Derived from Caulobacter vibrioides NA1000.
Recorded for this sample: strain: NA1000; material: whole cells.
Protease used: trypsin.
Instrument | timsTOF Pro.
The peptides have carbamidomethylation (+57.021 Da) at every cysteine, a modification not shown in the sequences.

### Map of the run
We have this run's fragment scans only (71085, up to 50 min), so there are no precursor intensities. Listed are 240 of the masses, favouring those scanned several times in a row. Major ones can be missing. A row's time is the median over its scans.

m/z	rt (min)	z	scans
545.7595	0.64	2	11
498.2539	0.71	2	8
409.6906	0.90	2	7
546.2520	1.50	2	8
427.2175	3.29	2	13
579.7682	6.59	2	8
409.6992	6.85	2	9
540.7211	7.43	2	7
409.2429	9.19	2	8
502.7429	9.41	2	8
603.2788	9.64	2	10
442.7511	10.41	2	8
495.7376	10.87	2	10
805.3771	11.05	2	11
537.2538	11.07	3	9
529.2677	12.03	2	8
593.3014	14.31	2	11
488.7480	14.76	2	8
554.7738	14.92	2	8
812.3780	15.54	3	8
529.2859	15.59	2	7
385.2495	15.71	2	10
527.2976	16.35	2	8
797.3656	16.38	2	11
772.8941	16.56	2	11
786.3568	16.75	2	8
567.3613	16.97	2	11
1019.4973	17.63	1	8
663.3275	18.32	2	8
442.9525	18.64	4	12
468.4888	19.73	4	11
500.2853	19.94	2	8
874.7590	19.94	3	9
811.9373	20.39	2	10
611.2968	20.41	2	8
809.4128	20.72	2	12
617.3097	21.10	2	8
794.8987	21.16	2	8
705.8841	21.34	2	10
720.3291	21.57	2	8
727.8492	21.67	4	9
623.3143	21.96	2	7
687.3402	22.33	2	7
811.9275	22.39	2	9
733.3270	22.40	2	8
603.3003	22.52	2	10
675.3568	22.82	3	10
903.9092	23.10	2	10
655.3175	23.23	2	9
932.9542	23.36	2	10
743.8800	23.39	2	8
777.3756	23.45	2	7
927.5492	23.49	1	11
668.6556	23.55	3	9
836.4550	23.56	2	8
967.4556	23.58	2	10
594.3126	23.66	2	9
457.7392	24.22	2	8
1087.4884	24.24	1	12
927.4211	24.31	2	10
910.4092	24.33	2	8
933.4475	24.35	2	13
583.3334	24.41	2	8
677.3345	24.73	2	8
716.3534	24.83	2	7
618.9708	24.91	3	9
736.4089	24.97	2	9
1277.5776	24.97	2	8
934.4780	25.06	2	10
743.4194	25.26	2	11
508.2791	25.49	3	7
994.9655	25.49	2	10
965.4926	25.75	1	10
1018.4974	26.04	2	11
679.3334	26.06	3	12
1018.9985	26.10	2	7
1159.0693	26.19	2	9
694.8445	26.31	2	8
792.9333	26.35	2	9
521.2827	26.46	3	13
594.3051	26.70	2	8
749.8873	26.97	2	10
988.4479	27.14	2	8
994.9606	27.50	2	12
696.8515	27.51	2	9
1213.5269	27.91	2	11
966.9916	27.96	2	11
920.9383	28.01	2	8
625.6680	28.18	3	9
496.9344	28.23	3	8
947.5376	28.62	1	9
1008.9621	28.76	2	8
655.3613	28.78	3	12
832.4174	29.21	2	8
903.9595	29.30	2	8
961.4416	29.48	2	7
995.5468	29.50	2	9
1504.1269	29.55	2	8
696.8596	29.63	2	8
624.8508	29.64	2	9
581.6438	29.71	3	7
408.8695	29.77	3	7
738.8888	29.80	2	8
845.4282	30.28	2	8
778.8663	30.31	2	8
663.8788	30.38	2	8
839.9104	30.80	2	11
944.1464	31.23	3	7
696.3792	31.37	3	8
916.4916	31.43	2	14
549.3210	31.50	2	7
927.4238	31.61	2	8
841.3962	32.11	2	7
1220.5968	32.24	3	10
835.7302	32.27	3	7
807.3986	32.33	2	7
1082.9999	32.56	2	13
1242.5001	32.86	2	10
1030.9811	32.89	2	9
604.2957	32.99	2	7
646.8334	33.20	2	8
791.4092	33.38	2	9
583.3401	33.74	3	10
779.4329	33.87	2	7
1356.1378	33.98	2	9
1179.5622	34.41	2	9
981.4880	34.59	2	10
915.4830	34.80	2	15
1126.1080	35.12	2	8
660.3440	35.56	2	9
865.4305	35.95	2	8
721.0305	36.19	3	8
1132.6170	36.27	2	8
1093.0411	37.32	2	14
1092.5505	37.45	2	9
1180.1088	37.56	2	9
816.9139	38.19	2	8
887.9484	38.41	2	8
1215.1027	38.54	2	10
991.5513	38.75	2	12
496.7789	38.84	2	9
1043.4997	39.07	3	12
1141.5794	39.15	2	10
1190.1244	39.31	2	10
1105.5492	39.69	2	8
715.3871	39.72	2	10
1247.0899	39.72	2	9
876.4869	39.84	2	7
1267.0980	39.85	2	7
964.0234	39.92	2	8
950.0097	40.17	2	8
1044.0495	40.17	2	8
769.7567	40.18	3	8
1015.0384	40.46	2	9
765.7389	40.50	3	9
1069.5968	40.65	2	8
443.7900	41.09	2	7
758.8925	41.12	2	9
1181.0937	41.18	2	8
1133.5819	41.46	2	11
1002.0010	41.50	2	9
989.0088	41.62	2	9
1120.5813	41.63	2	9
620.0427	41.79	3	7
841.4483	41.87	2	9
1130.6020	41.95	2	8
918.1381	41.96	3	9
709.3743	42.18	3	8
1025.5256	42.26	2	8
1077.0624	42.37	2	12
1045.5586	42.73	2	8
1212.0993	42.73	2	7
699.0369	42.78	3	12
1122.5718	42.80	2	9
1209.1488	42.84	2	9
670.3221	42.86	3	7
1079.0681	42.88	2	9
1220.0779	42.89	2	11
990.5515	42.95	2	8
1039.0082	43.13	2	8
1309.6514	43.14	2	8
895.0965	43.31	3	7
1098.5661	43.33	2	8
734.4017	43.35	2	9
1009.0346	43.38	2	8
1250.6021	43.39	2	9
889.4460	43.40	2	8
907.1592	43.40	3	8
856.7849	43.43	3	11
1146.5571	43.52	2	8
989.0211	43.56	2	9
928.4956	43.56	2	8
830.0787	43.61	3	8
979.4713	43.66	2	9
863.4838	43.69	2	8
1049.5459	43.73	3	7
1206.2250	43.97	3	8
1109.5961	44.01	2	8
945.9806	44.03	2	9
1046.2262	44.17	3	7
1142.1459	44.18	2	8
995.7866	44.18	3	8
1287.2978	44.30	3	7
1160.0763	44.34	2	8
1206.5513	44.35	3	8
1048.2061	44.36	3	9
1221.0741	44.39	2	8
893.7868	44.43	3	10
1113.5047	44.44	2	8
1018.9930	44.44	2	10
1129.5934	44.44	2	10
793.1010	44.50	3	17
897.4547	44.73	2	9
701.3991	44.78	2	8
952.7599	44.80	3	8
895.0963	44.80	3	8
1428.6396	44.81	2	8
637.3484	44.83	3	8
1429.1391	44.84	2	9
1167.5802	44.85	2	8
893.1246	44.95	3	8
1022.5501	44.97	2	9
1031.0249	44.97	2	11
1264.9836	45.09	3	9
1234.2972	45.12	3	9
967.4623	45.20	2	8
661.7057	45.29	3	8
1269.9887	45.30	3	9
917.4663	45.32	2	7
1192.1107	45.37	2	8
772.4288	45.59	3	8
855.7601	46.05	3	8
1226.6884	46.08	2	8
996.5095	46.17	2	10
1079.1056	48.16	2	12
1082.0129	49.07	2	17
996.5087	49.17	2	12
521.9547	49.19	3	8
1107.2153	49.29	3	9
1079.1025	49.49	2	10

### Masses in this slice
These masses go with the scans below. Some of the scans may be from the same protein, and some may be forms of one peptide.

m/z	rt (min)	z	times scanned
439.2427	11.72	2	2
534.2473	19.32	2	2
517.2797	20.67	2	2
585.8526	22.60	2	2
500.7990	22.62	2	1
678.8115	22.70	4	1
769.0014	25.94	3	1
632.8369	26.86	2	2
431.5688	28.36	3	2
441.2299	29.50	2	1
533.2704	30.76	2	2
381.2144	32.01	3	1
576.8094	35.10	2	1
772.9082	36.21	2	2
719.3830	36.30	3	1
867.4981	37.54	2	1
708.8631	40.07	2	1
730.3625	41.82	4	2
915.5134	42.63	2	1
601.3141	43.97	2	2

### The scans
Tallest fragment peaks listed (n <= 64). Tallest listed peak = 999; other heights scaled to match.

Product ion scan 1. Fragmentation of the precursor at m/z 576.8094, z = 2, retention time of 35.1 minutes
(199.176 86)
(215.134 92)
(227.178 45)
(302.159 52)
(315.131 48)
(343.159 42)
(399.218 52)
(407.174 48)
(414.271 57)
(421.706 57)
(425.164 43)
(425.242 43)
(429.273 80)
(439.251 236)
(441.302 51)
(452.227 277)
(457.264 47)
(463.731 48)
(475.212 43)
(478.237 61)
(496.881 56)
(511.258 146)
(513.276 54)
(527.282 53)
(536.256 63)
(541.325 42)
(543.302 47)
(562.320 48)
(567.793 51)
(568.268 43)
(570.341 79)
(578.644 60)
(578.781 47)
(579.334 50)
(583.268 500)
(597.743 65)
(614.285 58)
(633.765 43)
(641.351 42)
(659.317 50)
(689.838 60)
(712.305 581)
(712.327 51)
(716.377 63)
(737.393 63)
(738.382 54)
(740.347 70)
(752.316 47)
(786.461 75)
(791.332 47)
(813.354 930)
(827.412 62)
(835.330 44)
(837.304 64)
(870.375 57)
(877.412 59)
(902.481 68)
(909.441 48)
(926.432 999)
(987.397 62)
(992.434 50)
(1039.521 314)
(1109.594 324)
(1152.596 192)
Ion assignments: 227.178 is b2; 407.174 is y7++; 441.302 is b4; 452.227 is y4; 457.264 is internal LITE; 463.731 is y8++; 511.258 is y9-H2O++; 567.793 is precursor-H2O++; 570.341 is b5; 583.268 is y5; 712.305 is y6; 813.354 is y7; 926.432 is y8; 1039.521 is y9; 1152.596 is precursor
Matches:
- ILITEMGGYR (prob. 0.99)

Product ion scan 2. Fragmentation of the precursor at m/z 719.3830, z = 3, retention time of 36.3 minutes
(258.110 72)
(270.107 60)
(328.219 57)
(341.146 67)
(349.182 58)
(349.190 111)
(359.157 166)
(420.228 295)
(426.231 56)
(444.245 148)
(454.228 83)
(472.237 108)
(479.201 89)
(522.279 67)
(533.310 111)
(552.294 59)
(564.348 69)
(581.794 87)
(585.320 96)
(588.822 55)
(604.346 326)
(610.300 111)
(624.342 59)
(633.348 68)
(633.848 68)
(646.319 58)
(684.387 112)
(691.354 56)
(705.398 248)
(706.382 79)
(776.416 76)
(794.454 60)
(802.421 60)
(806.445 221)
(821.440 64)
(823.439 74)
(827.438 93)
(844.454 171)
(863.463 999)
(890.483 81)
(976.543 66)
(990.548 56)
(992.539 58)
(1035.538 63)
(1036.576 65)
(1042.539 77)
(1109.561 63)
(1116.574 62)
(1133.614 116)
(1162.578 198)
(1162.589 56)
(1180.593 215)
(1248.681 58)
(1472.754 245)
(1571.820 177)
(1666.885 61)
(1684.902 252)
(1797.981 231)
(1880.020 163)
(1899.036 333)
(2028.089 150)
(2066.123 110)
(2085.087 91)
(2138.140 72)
Ion assignments: 258.110 is b3; 341.146 is b4-H2O; 349.190 is y3; 359.157 is b4; 420.228 is y4; 444.245 is a5; 454.228 is b5-H2O; 472.237 is b5; 533.310 is y5; 552.294 is y12-NH3++; 581.794 is b13-H2O++; 585.320 is b6; 604.346 is y6; 684.387 is b7; 705.398 is y7; 806.445 is y8; 821.440 is b8; 863.463 is y9; 890.483 is y19-H2O++; 976.543 is y10; 1162.589 is b13-H2O; 1180.593 is b13; 1472.754 is y16; 1571.820 is y17; 1666.885 is y18-H2O; 1684.902 is y18; 1797.981 is y19; 1899.036 is y20; 2028.089 is y21; 2085.087 is y22
Matches:
- AGETLLVHGGTSGIGTTAIAMAK (prob. 0.99)

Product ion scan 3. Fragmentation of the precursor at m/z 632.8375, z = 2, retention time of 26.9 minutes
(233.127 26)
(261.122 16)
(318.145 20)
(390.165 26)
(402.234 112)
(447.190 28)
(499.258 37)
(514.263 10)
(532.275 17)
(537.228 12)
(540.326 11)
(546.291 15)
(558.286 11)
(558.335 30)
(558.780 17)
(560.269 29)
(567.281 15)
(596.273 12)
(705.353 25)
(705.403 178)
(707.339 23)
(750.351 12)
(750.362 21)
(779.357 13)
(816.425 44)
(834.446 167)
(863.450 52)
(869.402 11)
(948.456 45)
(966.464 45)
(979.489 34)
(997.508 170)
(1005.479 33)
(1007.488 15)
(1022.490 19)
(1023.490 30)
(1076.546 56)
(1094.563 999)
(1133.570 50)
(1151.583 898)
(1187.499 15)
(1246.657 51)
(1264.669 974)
Ion assignments: 233.127 is internal PY-CO; 261.122 is internal PY; 318.145 is internal GPY; 390.165 is internal PYE; 402.234 is y4; 447.190 is internal GPYE; 499.258 is y8++; 532.275 is a5; 540.326 is y5-H2O; 558.335 is y5; 560.269 is b5; 705.403 is y6; 707.339 is b6; 834.446 is y7; 997.508 is y8; 1076.546 is y9-H2O; 1094.563 is y9; 1133.570 is y10-H2O; 1151.583 is y10; 1264.669 is precursor
Matches:
- IGPYEFRPSAK (prob. 0.99)

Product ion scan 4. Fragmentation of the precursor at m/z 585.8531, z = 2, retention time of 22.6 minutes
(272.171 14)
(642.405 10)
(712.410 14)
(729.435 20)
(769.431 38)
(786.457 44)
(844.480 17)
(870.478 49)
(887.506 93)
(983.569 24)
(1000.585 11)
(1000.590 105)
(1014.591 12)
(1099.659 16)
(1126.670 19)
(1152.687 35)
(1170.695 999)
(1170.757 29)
Ion assignments: 272.171 is y2; 642.405 is y5; 712.410 is y6-NH3; 729.435 is y6; 769.431 is y7-NH3; 786.457 is y7; 870.478 is y8-NH3; 887.506 is y8; 983.569 is y9-NH3; 1000.590 is y9; 1099.659 is y10; 1170.695 is precursor
Matches:
- AVITGSTLRPR (prob. 0.99)

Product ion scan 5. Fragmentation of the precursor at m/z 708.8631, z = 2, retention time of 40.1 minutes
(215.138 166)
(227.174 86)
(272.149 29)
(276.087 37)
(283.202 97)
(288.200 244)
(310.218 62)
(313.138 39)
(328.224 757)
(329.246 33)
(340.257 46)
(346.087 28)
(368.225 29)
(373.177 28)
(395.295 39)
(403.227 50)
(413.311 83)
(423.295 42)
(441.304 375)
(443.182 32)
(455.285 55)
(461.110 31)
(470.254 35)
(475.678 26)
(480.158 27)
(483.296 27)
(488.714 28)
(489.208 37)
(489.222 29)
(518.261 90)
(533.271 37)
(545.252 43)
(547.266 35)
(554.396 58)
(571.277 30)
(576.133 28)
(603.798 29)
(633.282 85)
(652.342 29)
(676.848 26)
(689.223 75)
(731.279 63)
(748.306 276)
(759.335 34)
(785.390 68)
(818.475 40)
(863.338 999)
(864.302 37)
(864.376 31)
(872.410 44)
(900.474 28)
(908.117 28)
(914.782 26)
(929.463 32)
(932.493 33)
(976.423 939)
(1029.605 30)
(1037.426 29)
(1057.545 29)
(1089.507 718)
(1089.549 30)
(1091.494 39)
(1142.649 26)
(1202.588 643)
Ion assignments: 215.138 is b2; 227.174 is internal LL; 288.200 is y2; 310.218 is b3-H2O; 328.224 is b3; 340.257 is internal LLL; 346.087 is internal DDD; 403.227 is y3; 413.311 is a4; 423.295 is b4-H2O; 441.304 is b4; 455.285 is internal LLID; 488.714 is y8++; 518.261 is y4; 545.252 is y9++; 554.396 is b5; 633.282 is y5; 731.279 is y6-NH3; 748.306 is y6; 863.338 is y7; 976.423 is y8; 1089.507 is y9; 1202.588 is y10
Matches:
- TLLLIDDDDDLR (prob. 0.99)

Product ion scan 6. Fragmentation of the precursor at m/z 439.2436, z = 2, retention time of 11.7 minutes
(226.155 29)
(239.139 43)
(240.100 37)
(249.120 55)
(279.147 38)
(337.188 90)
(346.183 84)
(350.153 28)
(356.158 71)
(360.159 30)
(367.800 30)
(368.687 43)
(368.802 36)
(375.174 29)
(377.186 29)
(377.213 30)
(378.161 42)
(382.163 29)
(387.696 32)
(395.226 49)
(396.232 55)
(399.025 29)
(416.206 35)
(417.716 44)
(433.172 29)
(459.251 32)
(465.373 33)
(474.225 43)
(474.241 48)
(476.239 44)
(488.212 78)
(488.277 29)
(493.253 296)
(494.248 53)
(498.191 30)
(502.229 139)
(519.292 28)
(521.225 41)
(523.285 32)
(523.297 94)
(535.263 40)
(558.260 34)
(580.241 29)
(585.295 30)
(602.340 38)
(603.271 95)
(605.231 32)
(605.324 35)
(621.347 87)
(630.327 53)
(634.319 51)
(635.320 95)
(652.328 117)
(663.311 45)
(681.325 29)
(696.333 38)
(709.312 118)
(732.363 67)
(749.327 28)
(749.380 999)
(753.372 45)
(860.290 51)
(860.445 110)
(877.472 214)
Ion assignments: 226.155 is b2; 337.188 is b3-H2O; 377.213 is y3-H2O; 395.226 is y3; 502.229 is internal PEQF; 523.285 is y4; 603.271 is internal PEQFT; 630.327 is b5; 634.319 is y5-H2O; 652.328 is y5; 749.380 is y6; 877.472 is precursor
Matches:
- KPEQFTK (prob. 0.99)

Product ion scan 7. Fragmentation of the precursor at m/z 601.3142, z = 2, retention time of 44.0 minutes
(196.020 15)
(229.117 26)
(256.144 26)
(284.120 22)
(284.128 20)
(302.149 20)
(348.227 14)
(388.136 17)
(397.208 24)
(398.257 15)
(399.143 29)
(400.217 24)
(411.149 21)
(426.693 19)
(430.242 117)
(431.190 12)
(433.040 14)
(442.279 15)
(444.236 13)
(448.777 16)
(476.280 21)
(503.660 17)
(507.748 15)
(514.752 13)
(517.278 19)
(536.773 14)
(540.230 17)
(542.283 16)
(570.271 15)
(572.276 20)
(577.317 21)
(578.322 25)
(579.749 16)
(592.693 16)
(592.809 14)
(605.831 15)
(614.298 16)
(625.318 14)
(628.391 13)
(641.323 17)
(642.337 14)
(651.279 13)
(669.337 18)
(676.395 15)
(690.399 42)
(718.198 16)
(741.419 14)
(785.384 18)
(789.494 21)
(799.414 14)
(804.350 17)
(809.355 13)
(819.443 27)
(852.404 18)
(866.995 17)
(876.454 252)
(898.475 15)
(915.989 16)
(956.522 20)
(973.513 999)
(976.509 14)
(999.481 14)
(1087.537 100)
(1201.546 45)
Ion assignments: 229.117 is b2; 397.208 is internal PGEL; 430.242 is y3; 577.317 is y4; 592.809 is precursor-NH3++; 625.318 is b6; 690.399 is y5; 819.443 is y6; 876.454 is y7; 973.513 is y8
Matches:
- IDPGELFPWK (prob. 0.99)

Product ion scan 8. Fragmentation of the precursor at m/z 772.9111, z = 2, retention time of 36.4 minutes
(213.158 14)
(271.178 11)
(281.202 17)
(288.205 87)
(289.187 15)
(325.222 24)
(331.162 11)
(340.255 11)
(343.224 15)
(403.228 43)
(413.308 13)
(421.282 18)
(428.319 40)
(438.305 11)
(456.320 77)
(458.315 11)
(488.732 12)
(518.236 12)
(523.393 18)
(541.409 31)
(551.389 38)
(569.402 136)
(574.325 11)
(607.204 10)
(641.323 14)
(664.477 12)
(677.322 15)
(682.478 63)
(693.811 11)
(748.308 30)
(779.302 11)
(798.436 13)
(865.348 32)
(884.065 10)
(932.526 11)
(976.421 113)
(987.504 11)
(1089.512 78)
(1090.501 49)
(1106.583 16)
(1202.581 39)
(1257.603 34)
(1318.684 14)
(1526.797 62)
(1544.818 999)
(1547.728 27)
Against scan 5, this peptide measures about 128.10 Da heavier. Shared peaks include scan 5's y2, y3, y6, y8, y9 and y10. Moved by the same mass: that scan's b3 to 456.320 (b4 here), b4 to 569.402 (b5 here), b5 to 682.478 (b6 here).
Ion assignments: 271.178 is y2-NH3; 288.205 is y2; 325.222 is b3-H2O; 403.228 is y3; 438.305 is b4-H2O; 456.320 is b4; 541.409 is a5; 551.389 is b5-H2O; 569.402 is b5; 664.477 is b6-H2O; 682.478 is b6; 748.308 is y6; 976.421 is y8; 1089.512 is y9; 1202.581 is y10; 1257.603 is b11; 1544.818 is precursor
Matches:
- KTLLLIDDDDDLR (prob. 0.99)

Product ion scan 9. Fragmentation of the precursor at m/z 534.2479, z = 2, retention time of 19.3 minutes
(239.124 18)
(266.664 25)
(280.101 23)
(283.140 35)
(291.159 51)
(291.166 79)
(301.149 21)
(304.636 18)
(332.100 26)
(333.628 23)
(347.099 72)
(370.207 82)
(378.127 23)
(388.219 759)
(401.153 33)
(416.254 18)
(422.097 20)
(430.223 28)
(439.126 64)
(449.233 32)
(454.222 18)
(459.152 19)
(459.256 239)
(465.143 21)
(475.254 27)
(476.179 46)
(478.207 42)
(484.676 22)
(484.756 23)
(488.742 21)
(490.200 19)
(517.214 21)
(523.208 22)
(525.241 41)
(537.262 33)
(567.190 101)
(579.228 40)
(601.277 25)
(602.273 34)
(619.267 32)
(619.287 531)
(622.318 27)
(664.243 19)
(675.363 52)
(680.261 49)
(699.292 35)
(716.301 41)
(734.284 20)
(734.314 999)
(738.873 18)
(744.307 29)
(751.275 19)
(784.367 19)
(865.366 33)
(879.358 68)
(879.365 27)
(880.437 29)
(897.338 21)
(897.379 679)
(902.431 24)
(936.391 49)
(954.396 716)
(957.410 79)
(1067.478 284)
Ion assignments: 291.166 is y3; 347.099 is internal DCA; 370.207 is y4-H2O; 388.219 is y4; 439.126 is internal YDC; 459.256 is y5; 525.241 is precursor-H2O++; 601.277 is y6-H2O; 619.287 is y6; 716.301 is y7-H2O; 734.314 is y7; 879.365 is y8-H2O; 897.379 is y8; 936.391 is y9-H2O; 954.396 is y9; 1067.478 is precursor
Matches:
- LGYDCAPSGK (prob. 0.90)

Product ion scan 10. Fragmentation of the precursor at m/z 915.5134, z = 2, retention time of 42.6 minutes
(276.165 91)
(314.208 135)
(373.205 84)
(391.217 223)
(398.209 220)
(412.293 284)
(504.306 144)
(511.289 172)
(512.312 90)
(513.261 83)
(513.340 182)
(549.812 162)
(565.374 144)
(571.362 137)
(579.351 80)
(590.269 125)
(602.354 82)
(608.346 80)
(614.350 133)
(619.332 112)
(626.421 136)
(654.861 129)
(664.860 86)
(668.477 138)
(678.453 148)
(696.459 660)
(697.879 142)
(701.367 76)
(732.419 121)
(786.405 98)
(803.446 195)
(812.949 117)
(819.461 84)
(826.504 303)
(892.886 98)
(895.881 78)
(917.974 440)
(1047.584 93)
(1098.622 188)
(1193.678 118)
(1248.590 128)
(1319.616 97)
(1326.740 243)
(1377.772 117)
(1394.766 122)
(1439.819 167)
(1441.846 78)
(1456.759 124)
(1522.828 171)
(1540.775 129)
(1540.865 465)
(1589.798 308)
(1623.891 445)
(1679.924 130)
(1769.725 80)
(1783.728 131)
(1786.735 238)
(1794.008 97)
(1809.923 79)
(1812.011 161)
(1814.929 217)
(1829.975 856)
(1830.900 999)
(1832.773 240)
Ion assignments: 314.208 is internal IVT; 373.205 is y4-H2O; 391.217 is y4; 412.293 is b4; 504.306 is y5; 513.340 is b5; 549.812 is b11++; 619.332 is y6; 626.421 is b6; 654.861 is b13-H2O++; 732.419 is y7; 812.949 is b16-NH3++; 819.461 is y8; 826.504 is b8; 1098.622 is b11; 1193.678 is b12-H2O; 1326.740 is b13; 1439.819 is b14; 1522.828 is b15-H2O; 1540.865 is b15; 1623.891 is b16-H2O
Matches:
- KAIVTLAEGQSIDITTGL (prob. 0.99)

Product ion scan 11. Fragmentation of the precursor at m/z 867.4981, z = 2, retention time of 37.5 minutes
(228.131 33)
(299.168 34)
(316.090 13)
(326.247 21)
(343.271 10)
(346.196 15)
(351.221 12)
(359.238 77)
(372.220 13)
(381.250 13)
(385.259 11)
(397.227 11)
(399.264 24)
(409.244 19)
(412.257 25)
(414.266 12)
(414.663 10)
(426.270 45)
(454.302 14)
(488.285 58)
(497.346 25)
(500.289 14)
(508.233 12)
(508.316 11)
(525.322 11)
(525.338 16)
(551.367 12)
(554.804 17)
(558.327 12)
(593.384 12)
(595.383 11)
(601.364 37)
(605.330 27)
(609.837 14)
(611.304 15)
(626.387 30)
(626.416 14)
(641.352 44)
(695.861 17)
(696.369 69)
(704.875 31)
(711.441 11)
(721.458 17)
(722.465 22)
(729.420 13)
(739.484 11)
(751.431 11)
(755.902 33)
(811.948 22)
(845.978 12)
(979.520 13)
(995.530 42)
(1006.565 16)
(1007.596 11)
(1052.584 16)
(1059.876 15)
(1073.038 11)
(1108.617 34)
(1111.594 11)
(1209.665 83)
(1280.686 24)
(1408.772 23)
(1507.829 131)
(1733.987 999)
Ion assignments: 326.247 is b3; 359.238 is y3; 412.257 is internal LVQA; 454.302 is b4; 488.285 is y4; 497.346 is a5; 508.316 is b5-NH3; 525.338 is b5; 554.804 is y9++; 601.364 is y5; 605.330 is y10++; 626.387 is b6; 696.369 is y12-NH3++; 704.875 is y12++; 721.458 is b7-H2O; 729.420 is y6; 739.484 is b7; 995.530 is y8; 1108.617 is y9; 1209.665 is y10; 1280.686 is y11; 1408.772 is y12; 1507.829 is y13; 1733.987 is precursor
Matches:
- LLVQATLEHQIEIAR (prob. 0.99)

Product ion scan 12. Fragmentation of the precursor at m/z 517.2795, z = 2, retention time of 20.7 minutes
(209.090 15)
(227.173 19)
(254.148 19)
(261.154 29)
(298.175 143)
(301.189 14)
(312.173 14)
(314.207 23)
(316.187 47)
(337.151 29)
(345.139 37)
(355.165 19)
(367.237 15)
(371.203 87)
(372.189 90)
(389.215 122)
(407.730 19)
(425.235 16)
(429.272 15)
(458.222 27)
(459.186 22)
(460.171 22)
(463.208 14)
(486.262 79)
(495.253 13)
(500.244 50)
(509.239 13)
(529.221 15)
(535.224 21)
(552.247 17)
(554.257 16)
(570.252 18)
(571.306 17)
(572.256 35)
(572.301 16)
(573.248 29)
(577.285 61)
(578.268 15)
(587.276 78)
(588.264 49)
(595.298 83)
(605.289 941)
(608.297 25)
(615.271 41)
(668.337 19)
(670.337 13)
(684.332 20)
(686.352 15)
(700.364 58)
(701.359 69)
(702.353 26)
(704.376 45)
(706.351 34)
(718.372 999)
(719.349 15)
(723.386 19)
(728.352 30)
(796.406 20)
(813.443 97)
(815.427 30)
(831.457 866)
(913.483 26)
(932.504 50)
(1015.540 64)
Ion assignments: 261.154 is y2; 298.175 is b3-H2O; 314.207 is internal LLS; 316.187 is b3; 345.139 is internal SEQ; 371.203 is y3-H2O; 372.189 is y3-NH3; 389.215 is y3; 429.272 is b4; 458.222 is internal LSEQ; 459.186 is internal SEQN; 500.244 is y4-H2O; 587.276 is y5-H2O; 588.264 is y5-NH3; 605.289 is y5; 700.364 is y6-H2O; 718.372 is y6; 813.443 is y7-H2O; 831.457 is y7; 932.504 is y8
Matches:
- TTLLSEQNK (prob. 0.99)

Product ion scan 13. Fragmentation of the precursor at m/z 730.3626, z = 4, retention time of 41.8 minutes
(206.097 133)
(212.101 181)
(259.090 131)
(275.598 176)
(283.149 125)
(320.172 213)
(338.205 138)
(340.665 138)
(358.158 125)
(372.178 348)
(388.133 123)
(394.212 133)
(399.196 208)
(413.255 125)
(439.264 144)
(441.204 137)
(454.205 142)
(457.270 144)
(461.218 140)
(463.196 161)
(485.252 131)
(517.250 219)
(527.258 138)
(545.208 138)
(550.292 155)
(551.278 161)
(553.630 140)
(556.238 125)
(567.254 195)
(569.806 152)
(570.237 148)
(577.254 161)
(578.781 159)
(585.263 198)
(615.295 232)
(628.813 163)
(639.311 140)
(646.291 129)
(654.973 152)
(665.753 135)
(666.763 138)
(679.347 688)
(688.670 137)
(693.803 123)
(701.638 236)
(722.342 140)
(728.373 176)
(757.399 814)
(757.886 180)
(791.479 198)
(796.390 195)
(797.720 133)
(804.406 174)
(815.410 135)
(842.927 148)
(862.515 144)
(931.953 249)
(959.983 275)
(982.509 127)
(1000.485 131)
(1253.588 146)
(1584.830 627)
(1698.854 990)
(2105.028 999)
Ion assignments: 259.090 is b2; 320.172 is y2-H2O; 372.178 is b3; 457.270 is a4; 485.252 is b4; 628.813 is y10++; 679.347 is y11++; 757.399 is y13++; 804.406 is y6; 959.983 is y17++; 1000.485 is b8; 1584.830 is y14; 1698.854 is y15; 2105.028 is y18
Matches:
- EELLTEVWGYNAGVTTHTLETHVYR (prob. 0.90)

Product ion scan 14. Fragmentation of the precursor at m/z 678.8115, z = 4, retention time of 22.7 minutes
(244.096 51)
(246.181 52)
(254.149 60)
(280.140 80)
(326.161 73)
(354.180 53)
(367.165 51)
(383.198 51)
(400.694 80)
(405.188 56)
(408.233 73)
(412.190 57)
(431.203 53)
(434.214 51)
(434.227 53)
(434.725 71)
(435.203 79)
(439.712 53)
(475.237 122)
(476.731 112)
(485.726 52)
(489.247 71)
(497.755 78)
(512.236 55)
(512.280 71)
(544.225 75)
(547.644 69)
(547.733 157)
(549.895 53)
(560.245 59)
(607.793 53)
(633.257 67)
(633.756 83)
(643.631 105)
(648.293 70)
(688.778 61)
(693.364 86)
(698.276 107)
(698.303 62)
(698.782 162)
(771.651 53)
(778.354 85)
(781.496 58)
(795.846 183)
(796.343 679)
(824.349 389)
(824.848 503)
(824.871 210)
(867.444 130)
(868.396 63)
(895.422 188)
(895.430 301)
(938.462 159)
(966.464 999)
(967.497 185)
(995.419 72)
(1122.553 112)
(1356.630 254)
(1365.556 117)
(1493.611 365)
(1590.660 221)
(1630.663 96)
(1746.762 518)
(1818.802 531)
Ion assignments: 254.149 is internal VGP; 280.140 is b3; 408.233 is b4; 435.203 is y3; 549.895 is y14+++; 633.257 is y10++; 633.756 is y10++ iso1; 688.778 is y11-H2O++; 778.354 is b8-H2O; 795.846 is y13++; 824.349 is y14++; 824.848 is y14++ iso1; 895.430 is b9; 966.464 is b10; 1122.553 is b12; 1493.611 is y12; 1590.660 is y13; 1630.663 is y14-NH3; 1746.762 is y15
Matches:
- AAHKGESDVAVGPVEGDEDREEMER (prob. 0.90)

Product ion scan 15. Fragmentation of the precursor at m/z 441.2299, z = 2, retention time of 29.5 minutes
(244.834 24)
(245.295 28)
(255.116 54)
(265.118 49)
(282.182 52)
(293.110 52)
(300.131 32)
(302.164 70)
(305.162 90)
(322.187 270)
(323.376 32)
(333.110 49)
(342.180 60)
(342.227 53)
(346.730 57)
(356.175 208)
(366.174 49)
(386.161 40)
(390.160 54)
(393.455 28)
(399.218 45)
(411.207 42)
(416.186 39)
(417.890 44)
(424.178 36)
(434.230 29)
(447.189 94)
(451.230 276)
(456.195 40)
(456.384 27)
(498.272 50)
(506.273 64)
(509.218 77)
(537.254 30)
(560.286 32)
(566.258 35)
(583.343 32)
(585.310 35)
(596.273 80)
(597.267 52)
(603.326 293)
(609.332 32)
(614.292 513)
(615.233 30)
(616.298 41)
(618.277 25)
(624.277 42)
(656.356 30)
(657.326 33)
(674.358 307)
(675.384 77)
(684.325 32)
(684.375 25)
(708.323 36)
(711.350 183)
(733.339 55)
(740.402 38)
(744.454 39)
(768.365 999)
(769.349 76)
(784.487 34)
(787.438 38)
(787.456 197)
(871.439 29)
Compared with scan 3, this peptide measures about 383.22 Da lighter. Shifted by that mass: that scan's y6 to 322.187 (y2 here), y7 to 451.230 (y3 here), y8 to 614.292 (y4 here), y9 to 711.350 (y5 here), y10 to 768.365 (y6 here).
Ion assignments: 265.118 is internal YE-CO; 293.110 is internal YE; 305.162 is y2-NH3; 322.187 is y2; 356.175 is y5++; 447.189 is internal GPYE; 451.230 is y3; 597.267 is y4-NH3; 614.292 is y4; 711.350 is y5; 768.365 is y6
Matches:
- IGPYEFR (prob. 0.99)

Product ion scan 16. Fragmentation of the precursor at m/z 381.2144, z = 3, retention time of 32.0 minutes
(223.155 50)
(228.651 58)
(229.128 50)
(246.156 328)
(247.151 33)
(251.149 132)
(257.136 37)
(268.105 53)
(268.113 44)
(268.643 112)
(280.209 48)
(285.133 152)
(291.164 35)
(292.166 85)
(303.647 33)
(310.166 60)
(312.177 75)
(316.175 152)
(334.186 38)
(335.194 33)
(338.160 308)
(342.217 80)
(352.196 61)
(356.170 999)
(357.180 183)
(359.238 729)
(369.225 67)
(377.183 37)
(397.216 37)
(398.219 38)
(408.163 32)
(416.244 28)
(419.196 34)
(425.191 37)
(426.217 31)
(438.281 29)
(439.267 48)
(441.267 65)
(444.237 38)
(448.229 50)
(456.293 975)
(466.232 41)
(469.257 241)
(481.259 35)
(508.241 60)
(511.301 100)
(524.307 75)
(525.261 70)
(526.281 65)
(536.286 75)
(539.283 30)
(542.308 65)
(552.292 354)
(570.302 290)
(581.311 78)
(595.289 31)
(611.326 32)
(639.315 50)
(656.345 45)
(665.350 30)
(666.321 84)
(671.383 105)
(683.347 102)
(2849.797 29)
Ion assignments: no assignments
Matches: unassigned
Seems to contain ions of: AFHLTNPIAR/3 at m/z 380.55, with 246.156 is y2; 356.170 is b3; 359.238 is y3; 456.293 is y4; 469.257 is b4; 570.302 is b5; 671.383 is y6

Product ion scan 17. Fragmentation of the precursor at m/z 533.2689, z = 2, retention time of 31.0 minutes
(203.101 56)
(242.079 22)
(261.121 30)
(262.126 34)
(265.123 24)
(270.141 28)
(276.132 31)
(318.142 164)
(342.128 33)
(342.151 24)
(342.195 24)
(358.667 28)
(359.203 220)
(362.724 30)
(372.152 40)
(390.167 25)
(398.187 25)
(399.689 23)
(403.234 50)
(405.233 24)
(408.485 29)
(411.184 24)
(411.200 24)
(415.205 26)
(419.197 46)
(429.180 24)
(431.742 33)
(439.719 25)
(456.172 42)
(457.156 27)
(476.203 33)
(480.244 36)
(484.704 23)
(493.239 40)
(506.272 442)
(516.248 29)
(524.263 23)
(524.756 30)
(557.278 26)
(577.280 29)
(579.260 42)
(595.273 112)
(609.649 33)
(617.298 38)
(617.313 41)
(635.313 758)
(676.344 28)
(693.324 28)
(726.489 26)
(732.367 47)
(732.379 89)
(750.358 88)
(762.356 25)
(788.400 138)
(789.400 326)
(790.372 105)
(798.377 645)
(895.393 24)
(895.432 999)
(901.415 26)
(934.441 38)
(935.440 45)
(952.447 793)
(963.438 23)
Compared with scan 15, this peptide measures about 184.08 Da heavier. Shifted by that mass: that scan's y2 to 506.272 (y4 here), y3 to 635.313 (y5 here), y4 to 798.377 (y6 here), y5 to 895.432 (y7 here), y6 to 952.447 (y8 here).
Ion assignments: 203.101 is y2; 261.121 is internal PY; 318.142 is internal GPY; 359.203 is y3; 372.152 is internal PYE-H2O; 390.167 is internal PYE; 399.689 is y6++; 506.272 is y4; 524.263 is precursor-H2O++; 524.756 is precursor-NH3++; 617.298 is y5-H2O; 635.313 is y5; 798.377 is y6; 895.432 is y7; 934.441 is y8-H2O; 935.440 is y8-NH3; 952.447 is y8
Matches:
- IGPYEFRPS (prob. 0.99)

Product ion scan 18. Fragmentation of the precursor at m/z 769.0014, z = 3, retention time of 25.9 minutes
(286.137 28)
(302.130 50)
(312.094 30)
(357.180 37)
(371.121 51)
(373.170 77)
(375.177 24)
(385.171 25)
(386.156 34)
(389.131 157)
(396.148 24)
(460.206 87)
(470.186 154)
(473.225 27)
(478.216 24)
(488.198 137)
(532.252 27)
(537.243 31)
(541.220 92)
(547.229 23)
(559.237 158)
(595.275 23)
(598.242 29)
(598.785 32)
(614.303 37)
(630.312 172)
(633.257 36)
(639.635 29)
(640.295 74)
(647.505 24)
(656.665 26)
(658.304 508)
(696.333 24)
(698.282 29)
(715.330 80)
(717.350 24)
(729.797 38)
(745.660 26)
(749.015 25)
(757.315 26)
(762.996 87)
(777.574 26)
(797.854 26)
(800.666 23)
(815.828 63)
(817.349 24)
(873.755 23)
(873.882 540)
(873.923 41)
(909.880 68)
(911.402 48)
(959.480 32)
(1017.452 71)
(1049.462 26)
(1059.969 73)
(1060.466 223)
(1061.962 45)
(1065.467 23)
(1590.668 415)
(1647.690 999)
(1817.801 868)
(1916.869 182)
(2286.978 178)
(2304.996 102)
Against scan 14, this peptide measures about 407.23 Da lighter. Recurring here: scan 14's y10++ and y13. Moved by the same mass: that scan's b9 to 488.198 (b5 here), b10 to 559.237 (b6 here), b12 to 715.330 (b8 here).
Ion assignments: 371.121 is b4-H2O; 373.170 is internal SDVA; 389.131 is b4; 460.206 is a5; 470.186 is b5-H2O; 488.198 is b5; 541.220 is b6-H2O; 547.229 is y8++; 559.237 is b6; 630.312 is a7; 633.257 is y10++; 640.295 is b7-H2O; 658.304 is b7; 715.330 is b8; 762.996 is precursor-H2O+++; 797.854 is b16-H2O++; 815.828 is y14-NH3++; 873.882 is y15++; 1059.969 is y19++; 1590.668 is y13; 1647.690 is y14; 1817.801 is y16; 1916.869 is y17; 2304.996 is precursor
Matches:
- GESDVAVGPVEGDEDREEMER (prob. 0.90)

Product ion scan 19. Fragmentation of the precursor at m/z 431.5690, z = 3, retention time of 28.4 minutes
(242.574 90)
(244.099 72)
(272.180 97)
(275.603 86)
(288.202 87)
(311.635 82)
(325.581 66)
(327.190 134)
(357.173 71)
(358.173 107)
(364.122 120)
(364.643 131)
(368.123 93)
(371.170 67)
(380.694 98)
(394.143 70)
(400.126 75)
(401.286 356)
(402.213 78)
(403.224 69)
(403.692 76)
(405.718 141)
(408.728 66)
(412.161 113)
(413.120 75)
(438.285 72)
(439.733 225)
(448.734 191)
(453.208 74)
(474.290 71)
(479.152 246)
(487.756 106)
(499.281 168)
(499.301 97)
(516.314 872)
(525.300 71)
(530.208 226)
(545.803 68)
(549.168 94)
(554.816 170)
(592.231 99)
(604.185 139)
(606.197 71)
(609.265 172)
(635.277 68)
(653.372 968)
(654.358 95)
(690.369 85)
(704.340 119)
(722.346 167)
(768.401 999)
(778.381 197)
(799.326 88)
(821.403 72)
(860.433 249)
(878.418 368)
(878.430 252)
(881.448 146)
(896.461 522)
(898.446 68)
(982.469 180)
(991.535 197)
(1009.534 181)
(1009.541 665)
Ion assignments: 288.202 is y2; 327.190 is y5++; 368.123 is internal DHD; 401.286 is y3; 439.733 is y7-H2O++; 448.734 is y7++; 499.281 is y4-NH3; 516.314 is y4; 525.300 is b5; 545.803 is y9-H2O++; 554.816 is y9++; 653.372 is y5; 768.401 is y6; 896.461 is y7; 991.535 is y8-H2O; 1009.541 is y8
Matches:
- SPVLQDHDLIR (prob. 0.99)

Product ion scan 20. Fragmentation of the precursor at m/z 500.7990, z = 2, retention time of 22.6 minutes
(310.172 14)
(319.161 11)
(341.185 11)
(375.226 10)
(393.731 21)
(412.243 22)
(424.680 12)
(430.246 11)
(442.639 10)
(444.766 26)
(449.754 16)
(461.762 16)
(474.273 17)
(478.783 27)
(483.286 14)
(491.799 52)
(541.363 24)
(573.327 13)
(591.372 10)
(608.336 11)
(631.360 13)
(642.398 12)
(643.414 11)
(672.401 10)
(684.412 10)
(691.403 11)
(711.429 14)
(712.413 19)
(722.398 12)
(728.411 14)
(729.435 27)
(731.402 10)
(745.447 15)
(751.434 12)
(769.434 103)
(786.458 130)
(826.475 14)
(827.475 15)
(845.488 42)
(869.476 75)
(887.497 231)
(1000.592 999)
Relative to scan 4, the neutral mass is about 170.11 Da lighter. Shared peaks include scan 4's y5, y7 and y8.
Ion assignments: 341.185 is b4-H2O; 393.731 is y7++; 491.799 is precursor-H2O++; 541.363 is y4; 573.327 is b6; 642.398 is y5; 711.429 is b7-H2O; 712.413 is b7-NH3; 729.435 is b7; 769.434 is y7-NH3; 786.458 is y7; 826.475 is b8; 887.497 is y8; 1000.592 is precursor
Matches:
- ITGSTLRPR (prob. 0.99)

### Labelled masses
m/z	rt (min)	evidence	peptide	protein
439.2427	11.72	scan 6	KPEQFTK	Arsenate reductase (A0A0H3C8A8)
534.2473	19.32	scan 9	LGYDCAPSGK	N-acetylmuramoyl-L-alanine amidase (A0A0H3CAA9)
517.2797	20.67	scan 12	TTLLSEQNK	rplW
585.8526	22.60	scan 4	AVITGSTLRPR	NAD(P)H quinone oxidoreductase, PIG3 family (A0A0H3CBI0)
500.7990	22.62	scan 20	ITGSTLRPR	NAD(P)H quinone oxidoreductase, PIG3 family (A0A0H3CBI0)
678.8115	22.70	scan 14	AAHKGESDVAVGPVEGDEDREEMER	spmY
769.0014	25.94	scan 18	GESDVAVGPVEGDEDREEMER	spmY
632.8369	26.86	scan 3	IGPYEFRPSAK	cenR
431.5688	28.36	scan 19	SPVLQDHDLIR	spmY
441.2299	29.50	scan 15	IGPYEFR	cenR
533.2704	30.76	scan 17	IGPYEFRPS	cenR
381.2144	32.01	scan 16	no label	-
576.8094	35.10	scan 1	ILITEMGGYR	cenR
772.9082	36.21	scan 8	KTLLLIDDDDDLR	cenR
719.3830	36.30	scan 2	AGETLLVHGGTSGIGTTAIAMAK	NAD(P)H quinone oxidoreductase, PIG3 family (A0A0H3CBI0)
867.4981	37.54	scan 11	LLVQATLEHQIEIAR	spmY
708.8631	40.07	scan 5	TLLLIDDDDDLR	cenR
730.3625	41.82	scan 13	EELLTEVWGYNAGVTTHTLETHVYR	cenR
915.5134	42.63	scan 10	KAIVTLAEGQSIDITTGL	rplW
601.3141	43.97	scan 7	IDPGELFPWK	N-acetylmuramoyl-L-alanine amidase (A0A0H3CAA9)

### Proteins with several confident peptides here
- Scans 1, 3, 5, 8, 13, 15 and 17: 7 peptides of Two-component response regulator cenR (cenR, A0A0H3CEJ4). These scans cover residues 5-17, 134-144, 178-202 and 216-225 of its 228 residues.
- Scans 2, 4 and 20: 3 peptides of NAD(P)H quinone oxidoreductase, PIG3 family (CCNA_03402, A0A0H3CBI0). These scans cover residues 141-163 and 256-266 of its 324 residues.
- Scans 7 and 9: 2 peptides of N-acetylmuramoyl-L-alanine amidase (CCNA_02650, A0A0H3CAA9). These scans cover residues 142-151 and 191-200 of its 242 residues.
- Scans 10 and 12: 2 peptides of Large ribosomal subunit protein uL23 (rplW, B8H4D6). These scans cover residues 20-28 and 81-98 of its 98 residues.
- Scans 11, 14, 18 and 19: 4 peptides of Cell development regulator SpmY (spmY, A0A0H3C7R4). These scans cover residues 93-118 and 219-243 of its 361 residues.